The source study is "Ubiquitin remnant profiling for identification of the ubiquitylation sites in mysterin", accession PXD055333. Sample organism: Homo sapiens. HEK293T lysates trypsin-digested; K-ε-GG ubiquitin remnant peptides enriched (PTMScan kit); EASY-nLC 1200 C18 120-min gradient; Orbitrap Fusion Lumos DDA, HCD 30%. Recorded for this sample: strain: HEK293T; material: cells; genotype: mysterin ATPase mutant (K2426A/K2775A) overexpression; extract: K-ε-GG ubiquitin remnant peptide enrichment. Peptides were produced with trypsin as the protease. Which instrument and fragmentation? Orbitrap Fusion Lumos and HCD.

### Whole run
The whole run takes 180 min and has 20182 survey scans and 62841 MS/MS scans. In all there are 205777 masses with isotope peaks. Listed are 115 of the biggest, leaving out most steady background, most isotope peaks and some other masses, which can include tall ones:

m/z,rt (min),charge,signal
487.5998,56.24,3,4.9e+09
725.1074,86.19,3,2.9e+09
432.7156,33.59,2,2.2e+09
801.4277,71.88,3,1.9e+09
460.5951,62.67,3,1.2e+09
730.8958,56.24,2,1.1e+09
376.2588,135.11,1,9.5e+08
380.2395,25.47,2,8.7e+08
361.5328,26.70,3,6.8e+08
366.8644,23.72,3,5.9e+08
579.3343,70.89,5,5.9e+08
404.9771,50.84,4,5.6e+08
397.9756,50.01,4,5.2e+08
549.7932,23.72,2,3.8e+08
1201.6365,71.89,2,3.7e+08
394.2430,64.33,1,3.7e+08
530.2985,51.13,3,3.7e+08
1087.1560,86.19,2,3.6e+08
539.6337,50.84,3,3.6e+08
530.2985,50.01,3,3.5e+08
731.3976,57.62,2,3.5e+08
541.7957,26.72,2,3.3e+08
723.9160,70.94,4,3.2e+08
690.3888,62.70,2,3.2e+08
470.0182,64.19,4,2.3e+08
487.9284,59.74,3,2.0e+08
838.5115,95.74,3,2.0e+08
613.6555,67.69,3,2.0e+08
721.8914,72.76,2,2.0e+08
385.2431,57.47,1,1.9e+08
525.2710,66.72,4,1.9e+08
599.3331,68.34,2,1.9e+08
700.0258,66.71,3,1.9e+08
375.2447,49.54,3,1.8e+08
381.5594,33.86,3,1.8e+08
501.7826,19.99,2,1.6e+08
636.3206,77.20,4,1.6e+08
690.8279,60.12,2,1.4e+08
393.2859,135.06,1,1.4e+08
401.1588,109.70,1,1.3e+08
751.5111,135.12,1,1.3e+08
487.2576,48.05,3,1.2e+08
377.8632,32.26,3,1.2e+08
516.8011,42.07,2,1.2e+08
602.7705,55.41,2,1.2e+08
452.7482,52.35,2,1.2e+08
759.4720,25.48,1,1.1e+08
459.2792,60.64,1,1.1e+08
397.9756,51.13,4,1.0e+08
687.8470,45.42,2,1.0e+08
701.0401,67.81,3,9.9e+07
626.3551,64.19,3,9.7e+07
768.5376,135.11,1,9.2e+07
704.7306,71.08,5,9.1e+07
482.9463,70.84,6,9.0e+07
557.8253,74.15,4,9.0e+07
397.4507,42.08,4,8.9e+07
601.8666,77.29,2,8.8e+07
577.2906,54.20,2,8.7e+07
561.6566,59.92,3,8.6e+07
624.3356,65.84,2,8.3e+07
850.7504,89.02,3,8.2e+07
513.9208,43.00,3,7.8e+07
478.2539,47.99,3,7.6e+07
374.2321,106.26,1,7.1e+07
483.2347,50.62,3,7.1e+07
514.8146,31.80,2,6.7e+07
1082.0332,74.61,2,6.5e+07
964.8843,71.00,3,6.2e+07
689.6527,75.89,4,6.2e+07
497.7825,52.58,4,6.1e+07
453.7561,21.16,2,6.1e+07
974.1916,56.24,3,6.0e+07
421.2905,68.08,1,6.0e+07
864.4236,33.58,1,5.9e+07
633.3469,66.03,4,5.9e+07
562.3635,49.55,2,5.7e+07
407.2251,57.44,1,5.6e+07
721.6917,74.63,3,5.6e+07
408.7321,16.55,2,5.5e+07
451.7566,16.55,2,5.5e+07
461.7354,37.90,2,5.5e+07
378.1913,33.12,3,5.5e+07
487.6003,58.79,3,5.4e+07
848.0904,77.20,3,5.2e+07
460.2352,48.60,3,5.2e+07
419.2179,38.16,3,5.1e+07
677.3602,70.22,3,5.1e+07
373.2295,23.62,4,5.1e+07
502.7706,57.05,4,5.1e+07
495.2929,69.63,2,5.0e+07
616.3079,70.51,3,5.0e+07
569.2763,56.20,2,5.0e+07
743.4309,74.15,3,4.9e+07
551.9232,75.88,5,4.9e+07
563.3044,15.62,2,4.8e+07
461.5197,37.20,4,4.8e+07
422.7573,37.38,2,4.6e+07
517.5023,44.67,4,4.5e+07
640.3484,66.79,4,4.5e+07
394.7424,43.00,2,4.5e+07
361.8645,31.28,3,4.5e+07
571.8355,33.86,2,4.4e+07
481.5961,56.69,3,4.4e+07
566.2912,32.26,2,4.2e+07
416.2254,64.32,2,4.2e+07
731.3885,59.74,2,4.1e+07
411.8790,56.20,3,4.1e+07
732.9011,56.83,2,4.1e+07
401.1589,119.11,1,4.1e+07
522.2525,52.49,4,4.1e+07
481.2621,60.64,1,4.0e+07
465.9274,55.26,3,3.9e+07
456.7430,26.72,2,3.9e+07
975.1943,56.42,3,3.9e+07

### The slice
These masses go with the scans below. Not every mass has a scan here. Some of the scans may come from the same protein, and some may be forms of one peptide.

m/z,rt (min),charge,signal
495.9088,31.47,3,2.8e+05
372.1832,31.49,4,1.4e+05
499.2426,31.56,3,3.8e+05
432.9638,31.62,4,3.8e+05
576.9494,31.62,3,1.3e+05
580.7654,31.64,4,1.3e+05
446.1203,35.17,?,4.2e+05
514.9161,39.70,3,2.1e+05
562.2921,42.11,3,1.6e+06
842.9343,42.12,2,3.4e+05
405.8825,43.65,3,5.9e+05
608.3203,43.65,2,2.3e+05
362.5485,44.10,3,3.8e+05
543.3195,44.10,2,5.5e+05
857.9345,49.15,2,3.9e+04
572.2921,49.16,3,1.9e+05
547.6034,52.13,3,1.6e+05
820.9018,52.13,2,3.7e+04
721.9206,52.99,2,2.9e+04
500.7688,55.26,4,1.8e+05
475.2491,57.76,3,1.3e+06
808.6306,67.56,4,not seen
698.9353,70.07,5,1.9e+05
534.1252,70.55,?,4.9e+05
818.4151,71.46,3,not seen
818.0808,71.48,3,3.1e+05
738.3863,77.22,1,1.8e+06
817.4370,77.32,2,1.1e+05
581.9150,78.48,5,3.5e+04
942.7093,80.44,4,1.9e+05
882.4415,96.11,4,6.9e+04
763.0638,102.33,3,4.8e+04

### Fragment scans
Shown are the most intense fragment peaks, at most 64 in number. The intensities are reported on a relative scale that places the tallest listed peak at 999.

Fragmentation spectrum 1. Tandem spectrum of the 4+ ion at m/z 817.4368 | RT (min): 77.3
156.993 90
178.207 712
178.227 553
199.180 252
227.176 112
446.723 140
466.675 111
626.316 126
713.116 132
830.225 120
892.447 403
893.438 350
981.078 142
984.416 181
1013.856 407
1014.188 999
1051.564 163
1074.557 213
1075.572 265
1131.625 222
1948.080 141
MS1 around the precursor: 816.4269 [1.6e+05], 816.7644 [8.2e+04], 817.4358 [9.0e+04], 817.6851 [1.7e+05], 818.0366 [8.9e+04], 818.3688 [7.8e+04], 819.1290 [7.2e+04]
Peptide matches:
  LIGGK(gg)SNIRPPRPELNMC(cam)LLPTMVETSK picked at isotope +1 (confidence 0.60)
Peak assignments:
- y26+++ isotope, 1014.19
- y26+++, 1013.86
- y8, 892.45
- a2, 199.18
- b18++, 1074.56
- y27+++, 1051.56
- y8++, 446.72
- b2, 227.18

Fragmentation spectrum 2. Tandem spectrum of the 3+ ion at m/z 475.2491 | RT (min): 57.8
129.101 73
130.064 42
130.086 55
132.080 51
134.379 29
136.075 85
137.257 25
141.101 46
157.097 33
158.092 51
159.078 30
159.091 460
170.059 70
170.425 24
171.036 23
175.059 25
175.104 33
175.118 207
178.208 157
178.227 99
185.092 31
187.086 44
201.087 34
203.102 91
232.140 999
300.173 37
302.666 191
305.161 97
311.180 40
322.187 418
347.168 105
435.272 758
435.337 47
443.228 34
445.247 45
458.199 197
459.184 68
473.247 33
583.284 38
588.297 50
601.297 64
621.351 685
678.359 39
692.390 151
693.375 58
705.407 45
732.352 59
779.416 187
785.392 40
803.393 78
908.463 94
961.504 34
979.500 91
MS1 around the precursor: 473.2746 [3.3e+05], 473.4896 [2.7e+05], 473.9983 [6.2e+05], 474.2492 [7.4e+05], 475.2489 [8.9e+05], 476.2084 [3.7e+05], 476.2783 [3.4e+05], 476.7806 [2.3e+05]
Peptide matches:
  TTK(gg)AESAWLFR (confidence 0.99)
Peak assignments:
- y3, 435.27
- y4, 621.35
- imm. W, 159.09
- y2, 322.19
- y1, 175.12
- y4-NH3++, 302.67
- y6, 779.42
- y5, 692.39
- y2-NH3, 305.16
- y7, 908.46
- b2, 203.10
- y8, 979.50
- b7, 803.39
- b6, 732.35
- y1-NH3, 158.09
- b3, 445.25
- y4++, 311.18
- int(WL), 300.17
- int(AE), 201.09
- int(K(gg)AE), 443.23
- b2-H2O, 185.09
- int(SA), 159.08

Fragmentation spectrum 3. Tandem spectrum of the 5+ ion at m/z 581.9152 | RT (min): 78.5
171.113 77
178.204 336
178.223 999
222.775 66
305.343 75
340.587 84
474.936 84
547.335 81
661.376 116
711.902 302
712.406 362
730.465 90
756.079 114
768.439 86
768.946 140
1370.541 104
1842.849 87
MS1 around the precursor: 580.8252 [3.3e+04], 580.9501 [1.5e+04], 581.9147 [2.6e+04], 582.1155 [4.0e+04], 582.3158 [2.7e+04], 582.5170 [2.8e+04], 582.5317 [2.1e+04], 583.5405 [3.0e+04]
Peptide matches:
  AVLGANDPEK(gg)NFLTTAIRPHGIFGPR (confidence 0.60)
Peak assignments:
- y13++ isotope, 712.41
- y13++, 711.90
- y14++ isotope, 768.95
- y12++, 661.38
- y14++, 768.44
- y13+++, 474.94
- b2, 171.11

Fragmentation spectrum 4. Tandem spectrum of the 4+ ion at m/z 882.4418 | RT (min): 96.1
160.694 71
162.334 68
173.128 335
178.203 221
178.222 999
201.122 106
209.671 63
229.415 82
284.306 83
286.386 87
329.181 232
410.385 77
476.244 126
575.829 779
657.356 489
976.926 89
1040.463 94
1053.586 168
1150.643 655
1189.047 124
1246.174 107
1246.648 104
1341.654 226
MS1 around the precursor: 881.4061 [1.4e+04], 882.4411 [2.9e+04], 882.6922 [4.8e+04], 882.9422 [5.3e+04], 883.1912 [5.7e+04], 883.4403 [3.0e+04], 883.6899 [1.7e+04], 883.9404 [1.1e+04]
Peptide matches: no confident match

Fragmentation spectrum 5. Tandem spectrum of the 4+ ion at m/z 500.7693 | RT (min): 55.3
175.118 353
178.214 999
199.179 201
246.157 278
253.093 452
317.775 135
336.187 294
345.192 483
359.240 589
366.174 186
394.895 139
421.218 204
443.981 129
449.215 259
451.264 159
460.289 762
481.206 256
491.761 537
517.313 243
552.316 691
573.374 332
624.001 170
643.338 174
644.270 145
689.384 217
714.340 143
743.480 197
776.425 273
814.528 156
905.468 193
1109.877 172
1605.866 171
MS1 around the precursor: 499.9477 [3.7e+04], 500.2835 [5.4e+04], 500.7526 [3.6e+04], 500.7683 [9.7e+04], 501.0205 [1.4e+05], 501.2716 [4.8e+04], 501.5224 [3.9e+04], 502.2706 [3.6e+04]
Peptide matches:
  DHIDYQKDK(gg)VALTLAR (confidence 0.55)
  DHIDYQK(gg)DKVALTLAR (confidence 0.40)
Peak assignments (top candidate):
- y4, 460.29
- y3, 359.24
- b2, 253.09
- y1, 175.12
- y5, 573.37
- y2, 246.16
- b4, 481.21
- y7, 743.48
- b3, 366.17
- b5, 644.27

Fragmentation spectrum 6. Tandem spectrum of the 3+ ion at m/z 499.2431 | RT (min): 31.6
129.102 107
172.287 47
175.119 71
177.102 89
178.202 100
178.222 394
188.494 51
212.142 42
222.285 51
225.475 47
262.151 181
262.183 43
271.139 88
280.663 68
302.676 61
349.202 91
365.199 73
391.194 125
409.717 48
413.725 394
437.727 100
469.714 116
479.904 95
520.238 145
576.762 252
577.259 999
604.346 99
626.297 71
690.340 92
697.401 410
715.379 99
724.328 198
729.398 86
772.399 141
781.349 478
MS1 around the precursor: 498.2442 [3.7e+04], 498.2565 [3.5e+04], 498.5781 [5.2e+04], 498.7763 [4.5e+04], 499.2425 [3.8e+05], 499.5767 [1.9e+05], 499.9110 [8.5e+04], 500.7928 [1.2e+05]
Peptide matches:
  KK(gg)DTQGFGEESR (confidence 0.75)
  K(gg)KDTQGFGEESR (confidence 0.25)
Peak assignments (top candidate):
- y5, 577.26
- y7, 781.35
- y6, 724.33
- y2, 262.15
- y4, 520.24
- b6, 772.40
- y3, 391.19
- b5, 715.38
- y1, 175.12

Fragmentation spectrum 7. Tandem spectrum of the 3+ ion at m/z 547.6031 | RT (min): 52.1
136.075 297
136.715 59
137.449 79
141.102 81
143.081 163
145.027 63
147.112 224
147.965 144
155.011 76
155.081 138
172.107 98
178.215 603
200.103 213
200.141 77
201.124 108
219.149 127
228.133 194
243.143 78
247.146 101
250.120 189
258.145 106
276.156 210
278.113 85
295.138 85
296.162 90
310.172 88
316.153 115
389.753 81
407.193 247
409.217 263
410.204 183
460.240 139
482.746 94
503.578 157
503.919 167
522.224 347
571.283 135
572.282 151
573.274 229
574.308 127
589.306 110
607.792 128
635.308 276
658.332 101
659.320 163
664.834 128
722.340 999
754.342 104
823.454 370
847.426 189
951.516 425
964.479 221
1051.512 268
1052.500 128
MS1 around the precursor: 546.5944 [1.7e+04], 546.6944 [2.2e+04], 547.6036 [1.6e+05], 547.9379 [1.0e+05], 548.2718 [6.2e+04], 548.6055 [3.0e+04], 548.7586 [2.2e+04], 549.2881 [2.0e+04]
Peptide matches:
  QAINYSK(gg)SLDMEK (confidence 0.99)
Peak assignments:
- y6, 722.34
- y4, 522.22
- imm. Y, 136.08
- y5, 635.31
- y8, 1051.51
- b4-H2O, 409.22
- y3, 407.19
- b5-NH3, 573.27
- y1, 147.11
- y7, 964.48
- b2, 200.10
- y2, 276.16
- int(IN), 228.13
- int(NY-CO), 250.12
- b4-NH3, 410.20
- b6-H2O, 659.32
- b5-H2O, 572.28
- b7++, 460.24
- y9++, 607.79
- int(SLD), 316.15
- int(SL), 201.12
- y2-H2O, 258.15
- a2, 172.11
- y7++, 482.75
- b3-NH3, 296.16
- int(NY), 278.11
- int(IN-CO), 200.14

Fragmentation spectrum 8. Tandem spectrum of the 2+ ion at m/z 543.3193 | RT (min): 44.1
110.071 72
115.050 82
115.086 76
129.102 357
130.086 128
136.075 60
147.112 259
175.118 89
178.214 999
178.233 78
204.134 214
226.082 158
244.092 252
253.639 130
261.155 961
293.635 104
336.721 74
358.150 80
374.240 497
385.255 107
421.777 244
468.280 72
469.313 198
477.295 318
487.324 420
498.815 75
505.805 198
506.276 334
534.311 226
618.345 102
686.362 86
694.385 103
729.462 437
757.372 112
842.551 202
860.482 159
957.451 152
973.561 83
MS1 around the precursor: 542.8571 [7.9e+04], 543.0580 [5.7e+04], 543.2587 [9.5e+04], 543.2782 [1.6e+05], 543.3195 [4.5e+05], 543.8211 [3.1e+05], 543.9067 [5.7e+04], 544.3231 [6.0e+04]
Peptide matches:
  ENIK(gg)LIGGK (confidence 0.99)
Peak assignments:
- y3, 261.16
- y4, 374.24
- y6, 729.46
- y5, 487.32
- y1-H2O, 129.10
- y1, 147.11
- b2, 244.09
- y7++, 421.78
- parent-H2O++, 534.31
- y2, 204.13
- y7, 842.55
- int(IK(gg)L), 469.31
- b2-H2O, 226.08
- y1-NH3, 130.09
- b5-H2O, 694.39
- int(GG), 115.05

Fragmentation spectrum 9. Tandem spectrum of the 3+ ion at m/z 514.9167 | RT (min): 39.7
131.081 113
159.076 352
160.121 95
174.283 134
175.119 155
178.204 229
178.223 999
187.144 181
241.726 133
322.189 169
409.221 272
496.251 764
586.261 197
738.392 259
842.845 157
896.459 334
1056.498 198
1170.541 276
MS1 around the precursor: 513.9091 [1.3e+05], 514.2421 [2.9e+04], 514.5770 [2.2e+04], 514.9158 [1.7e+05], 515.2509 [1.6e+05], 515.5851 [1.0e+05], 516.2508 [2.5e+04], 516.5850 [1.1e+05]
Peptide matches:
  TGTINC(cam)GTK(gg)SSFR (confidence 0.99)
Peak assignments:
- y4, 496.25
- b2, 159.08
- y7, 896.46
- y9, 1170.54
- y3, 409.22
- y5, 738.39
- y8, 1056.50
- y2, 322.19
- y1, 175.12
- a2, 131.08

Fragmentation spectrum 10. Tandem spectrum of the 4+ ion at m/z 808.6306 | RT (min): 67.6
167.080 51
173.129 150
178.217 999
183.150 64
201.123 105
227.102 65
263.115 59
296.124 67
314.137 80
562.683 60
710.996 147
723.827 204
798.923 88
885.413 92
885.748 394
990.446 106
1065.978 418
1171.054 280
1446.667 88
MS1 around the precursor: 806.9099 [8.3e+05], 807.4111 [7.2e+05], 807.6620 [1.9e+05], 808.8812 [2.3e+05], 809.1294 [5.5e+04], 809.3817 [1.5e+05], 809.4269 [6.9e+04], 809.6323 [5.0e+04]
Peptide matches:
  SLFTEPSEPLPEESK(gg)PVEMPFHHC(cam)HR (confidence 0.60)
Peak assignments:
- y16++, 1065.98
- y18++, 1171.05
- y11++, 723.83
- a2, 173.13
- y16+++, 711.00
- y7, 990.45
- b2, 201.12
- y21+++, 885.41
- y11, 1446.67
- int(EPS), 314.14
- int(EPS-H2O), 296.12
- int(EP), 227.10

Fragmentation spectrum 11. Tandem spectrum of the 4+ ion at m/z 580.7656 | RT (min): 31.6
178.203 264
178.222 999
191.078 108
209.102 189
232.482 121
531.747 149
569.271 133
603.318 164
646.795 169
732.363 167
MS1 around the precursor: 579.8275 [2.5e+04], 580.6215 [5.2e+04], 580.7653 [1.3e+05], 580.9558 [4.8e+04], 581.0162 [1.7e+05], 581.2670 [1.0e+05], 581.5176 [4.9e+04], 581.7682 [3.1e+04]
Peptide matches:
  GVSGQK(gg)DGGQTESNEEGKENR (confidence 0.60)
Peak assignments:
- y11++, 646.80
- y6, 732.36
- y5, 603.32
- y9++, 531.75

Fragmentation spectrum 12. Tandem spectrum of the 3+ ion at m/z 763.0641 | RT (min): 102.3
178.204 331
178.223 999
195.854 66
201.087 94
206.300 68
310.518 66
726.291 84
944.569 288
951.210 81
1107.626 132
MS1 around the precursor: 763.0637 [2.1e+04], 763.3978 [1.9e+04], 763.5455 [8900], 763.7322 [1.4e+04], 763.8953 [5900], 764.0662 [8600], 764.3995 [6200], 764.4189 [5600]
Peptide matches:
  AEIYEAFENIYPILK(gg)GFR (confidence 0.60)
Peak assignments:
- y7, 944.57
- y8, 1107.63
- b2, 201.09

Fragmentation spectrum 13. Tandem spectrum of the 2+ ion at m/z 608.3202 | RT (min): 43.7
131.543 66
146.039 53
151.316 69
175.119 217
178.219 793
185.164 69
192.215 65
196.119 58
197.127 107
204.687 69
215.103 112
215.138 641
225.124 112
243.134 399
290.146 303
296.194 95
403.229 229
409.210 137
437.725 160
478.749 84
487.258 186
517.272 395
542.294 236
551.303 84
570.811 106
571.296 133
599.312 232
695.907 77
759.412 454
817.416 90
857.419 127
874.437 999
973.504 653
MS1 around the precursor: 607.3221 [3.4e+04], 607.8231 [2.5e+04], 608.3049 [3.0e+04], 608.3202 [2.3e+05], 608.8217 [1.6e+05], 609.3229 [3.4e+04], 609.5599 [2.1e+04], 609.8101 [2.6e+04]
Peptide matches:
  ELVDK(gg)NIDR (confidence 0.99)
Peak assignments:
- y6, 874.44
- y7, 973.50
- a2, 215.14
- y5, 759.41
- b2, 243.13
- y4, 517.27
- y2, 290.15
- parent-H2O++, 599.31
- y3, 403.23
- y1, 175.12
- y7++, 487.26
- y6++, 437.73
- y6-NH3, 857.42
- int(VD), 215.10
- b2-H2O, 225.12

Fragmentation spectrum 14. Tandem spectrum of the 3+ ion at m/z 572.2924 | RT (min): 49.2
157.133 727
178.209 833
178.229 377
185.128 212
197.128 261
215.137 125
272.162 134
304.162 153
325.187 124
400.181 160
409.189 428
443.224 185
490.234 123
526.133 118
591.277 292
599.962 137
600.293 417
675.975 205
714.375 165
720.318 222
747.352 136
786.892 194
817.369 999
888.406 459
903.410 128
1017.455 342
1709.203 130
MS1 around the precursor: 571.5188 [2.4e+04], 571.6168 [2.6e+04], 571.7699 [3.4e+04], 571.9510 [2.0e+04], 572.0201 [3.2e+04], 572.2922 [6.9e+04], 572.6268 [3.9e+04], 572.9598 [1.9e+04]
Peptide matches:
  ALSALK(gg)EAPETGEER (confidence 0.99)
Peak assignments:
- y7, 817.37
- a2, 157.13
- y8, 888.41
- y7++, 409.19
- y9, 1017.46
- y5, 591.28
- y6, 720.32
- b2, 185.13
- int(K(gg)EA), 443.22
- y7-H2O++, 400.18
- y2, 304.16
- b3, 272.16
- b4-H2O, 325.19
- y4, 490.23

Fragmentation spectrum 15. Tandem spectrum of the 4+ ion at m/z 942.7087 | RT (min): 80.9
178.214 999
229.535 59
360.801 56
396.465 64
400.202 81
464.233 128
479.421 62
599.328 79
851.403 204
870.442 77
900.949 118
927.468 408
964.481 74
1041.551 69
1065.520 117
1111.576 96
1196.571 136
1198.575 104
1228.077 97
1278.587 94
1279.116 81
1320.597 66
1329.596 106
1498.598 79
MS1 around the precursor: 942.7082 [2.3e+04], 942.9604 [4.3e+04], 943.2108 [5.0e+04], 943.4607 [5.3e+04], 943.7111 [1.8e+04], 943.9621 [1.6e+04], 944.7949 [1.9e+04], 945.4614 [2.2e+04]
Peptide matches:
  RAAAASAAEAGIATTGTEDSDDALLK(gg)MTISQQEFGR (confidence 0.90)
Peak assignments:
- b11, 927.47
- y7, 851.40
- y10, 1196.57
- b11++, 464.23
- y9, 1065.52
- b35+++, 1198.58
- y21++, 1228.08
- b13, 1111.58
- y22++, 1278.59
- b9++, 400.20
- b7, 599.33
- b10, 870.44
- y8, 964.48
- y23-NH3++, 1320.60

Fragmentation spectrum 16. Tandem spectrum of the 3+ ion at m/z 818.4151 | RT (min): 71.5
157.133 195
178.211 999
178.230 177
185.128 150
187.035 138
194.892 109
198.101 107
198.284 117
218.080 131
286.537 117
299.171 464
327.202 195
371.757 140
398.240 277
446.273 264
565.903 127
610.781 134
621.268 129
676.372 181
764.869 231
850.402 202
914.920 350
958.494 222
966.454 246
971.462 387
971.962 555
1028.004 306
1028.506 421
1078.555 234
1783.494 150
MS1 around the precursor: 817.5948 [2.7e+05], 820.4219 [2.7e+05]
Peptide matches:
  AINVLLEGNPDTHSWEMVGK(gg)K picked at isotope +1 (confidence 0.85)
  AINVLLEGNPDTHSWEMVGKK(gg) picked at isotope +1 (confidence 0.10)
Peak assignments (top candidate):
- y16++ isotope, 971.96
- b3, 299.17
- y17++ isotope, 1028.51
- y16++, 971.46
- y15++, 914.92
- y17++, 1028.00
- b4, 398.24
- y3, 446.27
- y8, 1078.56
- y12++, 764.87
- y14++, 850.40
- a2, 157.13
- int(INV), 327.20
- y5, 676.37
- b2, 185.13

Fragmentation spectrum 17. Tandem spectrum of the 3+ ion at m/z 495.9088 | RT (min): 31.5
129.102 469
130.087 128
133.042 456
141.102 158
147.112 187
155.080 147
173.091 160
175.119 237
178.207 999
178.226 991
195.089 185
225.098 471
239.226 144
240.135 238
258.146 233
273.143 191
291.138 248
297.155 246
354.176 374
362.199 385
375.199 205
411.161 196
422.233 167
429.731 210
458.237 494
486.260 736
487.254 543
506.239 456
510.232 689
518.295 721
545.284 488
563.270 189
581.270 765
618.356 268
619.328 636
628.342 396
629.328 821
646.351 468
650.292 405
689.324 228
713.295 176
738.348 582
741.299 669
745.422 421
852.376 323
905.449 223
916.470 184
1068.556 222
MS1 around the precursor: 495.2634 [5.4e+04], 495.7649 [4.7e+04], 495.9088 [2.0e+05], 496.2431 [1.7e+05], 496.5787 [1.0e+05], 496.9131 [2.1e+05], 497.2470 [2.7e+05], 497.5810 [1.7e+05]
Peptide matches:
  SHEGVAC(cam)VQK(gg)EK (confidence 0.99)
Peak assignments:
- y4-NH3, 629.33
- b6, 581.27
- y3, 518.30
- b5, 510.23
- b7, 741.30
- b2, 225.10
- y1-H2O, 129.10
- y4, 646.35
- imm. C(cam), 133.04
- y5, 745.42
- y4-H2O, 628.34
- b6++, 291.14
- y2-H2O, 258.15
- y6, 905.45
- b4, 411.16
- y1, 147.11
- y1-NH3, 130.09

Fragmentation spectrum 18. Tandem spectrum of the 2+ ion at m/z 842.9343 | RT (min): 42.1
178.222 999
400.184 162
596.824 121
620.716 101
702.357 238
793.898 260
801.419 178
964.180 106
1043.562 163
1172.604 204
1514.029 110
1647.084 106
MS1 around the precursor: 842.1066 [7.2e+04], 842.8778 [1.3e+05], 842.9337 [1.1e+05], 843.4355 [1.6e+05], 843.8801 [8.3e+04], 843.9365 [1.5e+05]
Peptide matches:
  VNADIEK(gg)VNQNQAK (confidence 0.90)
Peak assignments:
- y6, 702.36
- y9, 1172.60
- y7, 801.42
- y8, 1043.56
- b4, 400.18

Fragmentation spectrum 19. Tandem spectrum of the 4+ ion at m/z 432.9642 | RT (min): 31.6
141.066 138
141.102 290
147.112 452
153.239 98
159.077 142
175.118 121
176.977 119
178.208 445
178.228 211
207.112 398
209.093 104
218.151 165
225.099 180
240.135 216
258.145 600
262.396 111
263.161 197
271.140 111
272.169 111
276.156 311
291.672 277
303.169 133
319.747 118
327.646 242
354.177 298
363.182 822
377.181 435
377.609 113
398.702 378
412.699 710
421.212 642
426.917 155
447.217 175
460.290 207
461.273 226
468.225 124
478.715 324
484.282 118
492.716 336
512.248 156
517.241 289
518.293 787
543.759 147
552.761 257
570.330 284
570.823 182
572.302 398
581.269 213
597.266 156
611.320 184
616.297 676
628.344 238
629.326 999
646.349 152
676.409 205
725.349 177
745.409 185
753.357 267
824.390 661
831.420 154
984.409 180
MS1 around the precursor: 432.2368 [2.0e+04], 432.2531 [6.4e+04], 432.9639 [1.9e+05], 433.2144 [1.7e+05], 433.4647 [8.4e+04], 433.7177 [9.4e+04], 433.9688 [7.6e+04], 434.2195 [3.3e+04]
Compared with scan 17, the neutral mass is about 243.12 Da heavier. Shared peaks include scan 17's y1, y3, y4 and y5. Moved by the same mass, divided by the ion's charge: scan 17's b2 to 468.23 (b4 here), b5 to 753.36 (b7 here), b6 to 824.39 (b8 here), b6++ to 412.70 (b8++ here), b7 to 984.41 (b9 here).
Peptide matches:
  DKSHEGVAC(cam)VQK(gg)EK (confidence 0.99)
Peak assignments:
- y4-NH3, 629.33
- y3, 518.29
- b8++, 412.70
- b8, 824.39
- y10+++, 421.21
- y2-H2O, 258.15
- y1, 147.11
- b7++, 377.18
- b9++, 492.72
- y2, 276.16
- b7, 753.36
- b6++, 327.65
- y4-H2O, 628.34
- y5, 745.41
- int(SH), 225.10
- b9, 984.41
- b5, 597.27
- y4, 646.35
- a3, 303.17
- b4, 468.23

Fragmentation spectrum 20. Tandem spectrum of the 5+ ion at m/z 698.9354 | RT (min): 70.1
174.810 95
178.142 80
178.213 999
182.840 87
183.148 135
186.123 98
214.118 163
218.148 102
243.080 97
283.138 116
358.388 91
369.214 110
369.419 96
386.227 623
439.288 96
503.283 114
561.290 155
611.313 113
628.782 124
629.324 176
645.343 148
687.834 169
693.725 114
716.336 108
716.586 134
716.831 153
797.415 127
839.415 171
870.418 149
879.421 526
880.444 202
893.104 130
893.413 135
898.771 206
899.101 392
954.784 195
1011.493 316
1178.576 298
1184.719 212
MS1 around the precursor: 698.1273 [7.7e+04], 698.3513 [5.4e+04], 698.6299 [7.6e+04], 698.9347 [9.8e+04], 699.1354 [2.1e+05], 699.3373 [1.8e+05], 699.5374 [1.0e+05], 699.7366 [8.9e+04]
Peptide matches:
  QTAISQPASGNTFSHHSMVSMLGK(gg)GFGDVGEAK (confidence 0.90)
Peak assignments:
- y9, 879.42
- y11, 1178.58
- y27+++, 954.78
- b6, 629.32
- y10++, 561.29
- y16++, 870.42
- b8, 797.42
- b3-H2O, 283.14
- y5, 503.28
- b6-H2O, 611.31
- y2, 218.15

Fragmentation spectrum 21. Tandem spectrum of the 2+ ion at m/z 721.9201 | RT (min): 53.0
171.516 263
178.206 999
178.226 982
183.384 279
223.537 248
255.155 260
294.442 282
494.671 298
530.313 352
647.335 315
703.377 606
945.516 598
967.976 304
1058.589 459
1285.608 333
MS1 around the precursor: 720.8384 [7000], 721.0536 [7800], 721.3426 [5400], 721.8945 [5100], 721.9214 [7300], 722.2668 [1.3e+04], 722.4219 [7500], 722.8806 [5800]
Peptide matches:
  TVALIK(gg)SAAVAER (confidence 0.90)
Peak assignments:
- y7, 703.38
- y8, 945.52
- y9, 1058.59

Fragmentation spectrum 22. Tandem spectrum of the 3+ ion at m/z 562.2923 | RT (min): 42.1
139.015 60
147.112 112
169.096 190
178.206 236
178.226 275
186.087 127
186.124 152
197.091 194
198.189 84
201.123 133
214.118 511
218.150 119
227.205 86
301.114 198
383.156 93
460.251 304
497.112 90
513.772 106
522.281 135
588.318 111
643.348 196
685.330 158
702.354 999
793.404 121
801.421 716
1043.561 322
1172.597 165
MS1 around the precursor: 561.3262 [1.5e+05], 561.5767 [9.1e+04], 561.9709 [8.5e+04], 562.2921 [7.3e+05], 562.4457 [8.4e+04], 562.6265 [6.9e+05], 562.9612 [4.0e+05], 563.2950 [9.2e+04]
Same neutral mass as scan 18, in a different charge state and at about the same time. Shared peaks include scan 18's y6, y7, y8 and y9.
Peptide matches:
  VNADIEK(gg)VNQNQAK (confidence 0.99)
Peak assignments:
- y6, 702.35
- y7, 801.42
- b2, 214.12
- y8, 1043.56
- y4, 460.25
- int(NAD), 301.11
- y10++, 643.35
- b2-NH3, 197.09
- y9, 1172.60
- y6-NH3, 685.33
- a2, 186.12
- y8++, 522.28
- y2-NH3, 201.12
- int(NA), 186.09
- y13++, 793.40
- y2, 218.15
- y1, 147.11
- y5, 588.32
- y8-NH3++, 513.77
- b4-NH3, 383.16

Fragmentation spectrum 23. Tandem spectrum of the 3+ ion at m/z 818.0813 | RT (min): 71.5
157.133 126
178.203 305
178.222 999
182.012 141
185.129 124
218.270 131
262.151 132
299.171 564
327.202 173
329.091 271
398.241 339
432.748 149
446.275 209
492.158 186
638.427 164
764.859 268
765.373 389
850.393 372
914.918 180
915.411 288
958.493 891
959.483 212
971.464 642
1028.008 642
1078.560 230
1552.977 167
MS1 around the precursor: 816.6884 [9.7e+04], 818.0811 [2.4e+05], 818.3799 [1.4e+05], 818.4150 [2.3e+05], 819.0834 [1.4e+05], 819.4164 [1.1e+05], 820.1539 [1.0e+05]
Peptide matches:
  AINVLLEGNPDTHSWEMVGK(gg)K (confidence 0.60)
  AINVLLEGNPDTHSWEMVGKK(gg) (confidence 0.30)
Peak assignments (top candidate):
- y16++, 971.46
- y17++, 1028.01
- b3, 299.17
- y14++, 850.39
- b4, 398.24
- y12++, 764.86
- y3, 446.28
- y15++, 914.92
- int(INV), 327.20
- a2, 157.13
- b2, 185.13

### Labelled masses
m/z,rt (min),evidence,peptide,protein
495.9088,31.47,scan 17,SHEGVAC(cam)VQK(gg)EK,ZNF451
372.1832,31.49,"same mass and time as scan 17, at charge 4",SHEGVAC(cam)VQK(gg)EK,ZNF451
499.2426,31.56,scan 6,KK(gg)DTQGFGEESR (site uncertain),SMIM7
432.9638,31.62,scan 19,DKSHEGVAC(cam)VQK(gg)EK,ZNF451
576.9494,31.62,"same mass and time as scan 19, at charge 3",DKSHEGVAC(cam)VQK(gg)EK,ZNF451
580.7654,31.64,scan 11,GVSGQK(gg)DGGQTESNEEGKENR (uncertain),"UBAP2L, if the peptide is right"
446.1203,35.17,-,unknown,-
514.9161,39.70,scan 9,TGTINC(cam)GTK(gg)SSFR,ZNF451
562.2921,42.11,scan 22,VNADIEK(gg)VNQNQAK,NSDHL
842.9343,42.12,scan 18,VNADIEK(gg)VNQNQAK,NSDHL
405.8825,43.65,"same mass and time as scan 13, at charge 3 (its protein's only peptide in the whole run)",ELVDK(gg)NIDR,YIF1B (rests on one peptide)
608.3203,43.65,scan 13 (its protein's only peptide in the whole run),ELVDK(gg)NIDR,YIF1B (rests on one peptide)
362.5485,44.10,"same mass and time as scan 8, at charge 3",ENIK(gg)LIGGK,USP34
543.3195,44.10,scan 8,ENIK(gg)LIGGK,USP34
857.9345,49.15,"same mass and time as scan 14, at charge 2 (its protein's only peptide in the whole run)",ALSALK(gg)EAPETGEER,NOP9 (rests on one peptide)
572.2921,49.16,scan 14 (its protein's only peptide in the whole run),ALSALK(gg)EAPETGEER,NOP9 (rests on one peptide)
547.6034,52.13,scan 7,QAINYSK(gg)SLDMEK,ZNF451
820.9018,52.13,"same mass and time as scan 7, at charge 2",QAINYSK(gg)SLDMEK,ZNF451
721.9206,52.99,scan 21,TVALIK(gg)SAAVAER,TRIM47
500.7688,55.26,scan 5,DHIDYQKDK(gg)VALTLAR (site uncertain),ZNF451
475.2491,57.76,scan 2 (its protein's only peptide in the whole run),TTK(gg)AESAWLFR,SLC9A6 (rests on one peptide)
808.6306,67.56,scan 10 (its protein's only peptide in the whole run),SLFTEPSEPLPEESK(gg)PVEMPFHHC(cam)HR (uncertain),"SLC30A3, if the peptide is right (rests on one peptide)"
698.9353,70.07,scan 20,QTAISQPASGNTFSHHSMVSMLGK(gg)GFGDVGEAK,UBAP2L
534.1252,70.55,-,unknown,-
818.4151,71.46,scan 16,AINVLLEGNPDTHSWEMVGK(gg)K picked at isotope +1 (site uncertain),UBAP2L
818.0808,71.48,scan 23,AINVLLEGNPDTHSWEMVGK(gg)K (site uncertain),UBAP2L
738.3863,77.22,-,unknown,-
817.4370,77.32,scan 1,LIGGK(gg)SNIRPPRPELNMC(cam)LLPTMVETSK picked at isotope +1 (uncertain),"USP34, if the peptide is right"
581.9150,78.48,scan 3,AVLGANDPEK(gg)NFLTTAIRPHGIFGPR (uncertain),"NSDHL, if the peptide is right"
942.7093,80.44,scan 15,RAAAASAAEAGIATTGTEDSDDALLK(gg)MTISQQEFGR,PSMD4
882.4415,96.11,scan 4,unknown,-
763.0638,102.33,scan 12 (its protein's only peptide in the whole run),AEIYEAFENIYPILK(gg)GFR (uncertain),"TBP, if the peptide is right (rests on one peptide)"

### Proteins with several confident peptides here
- Scans 5, 7, 9, 17 and 19: 5 peptides of E3 SUMO-protein ligase ZNF451 (ZNF451, Q9Y4E5). These scans cover residues 69-84, 145-157, 453-466 and 846-858 of its 1061 residues.
- Scans 16, 20 and 23: 2 peptides of Ubiquitin-associated protein 2-like (UBAP2L, Q14157). These scans cover residues 82-102 and 321-353 of its 1087 residues. Scan 11 may belong here too.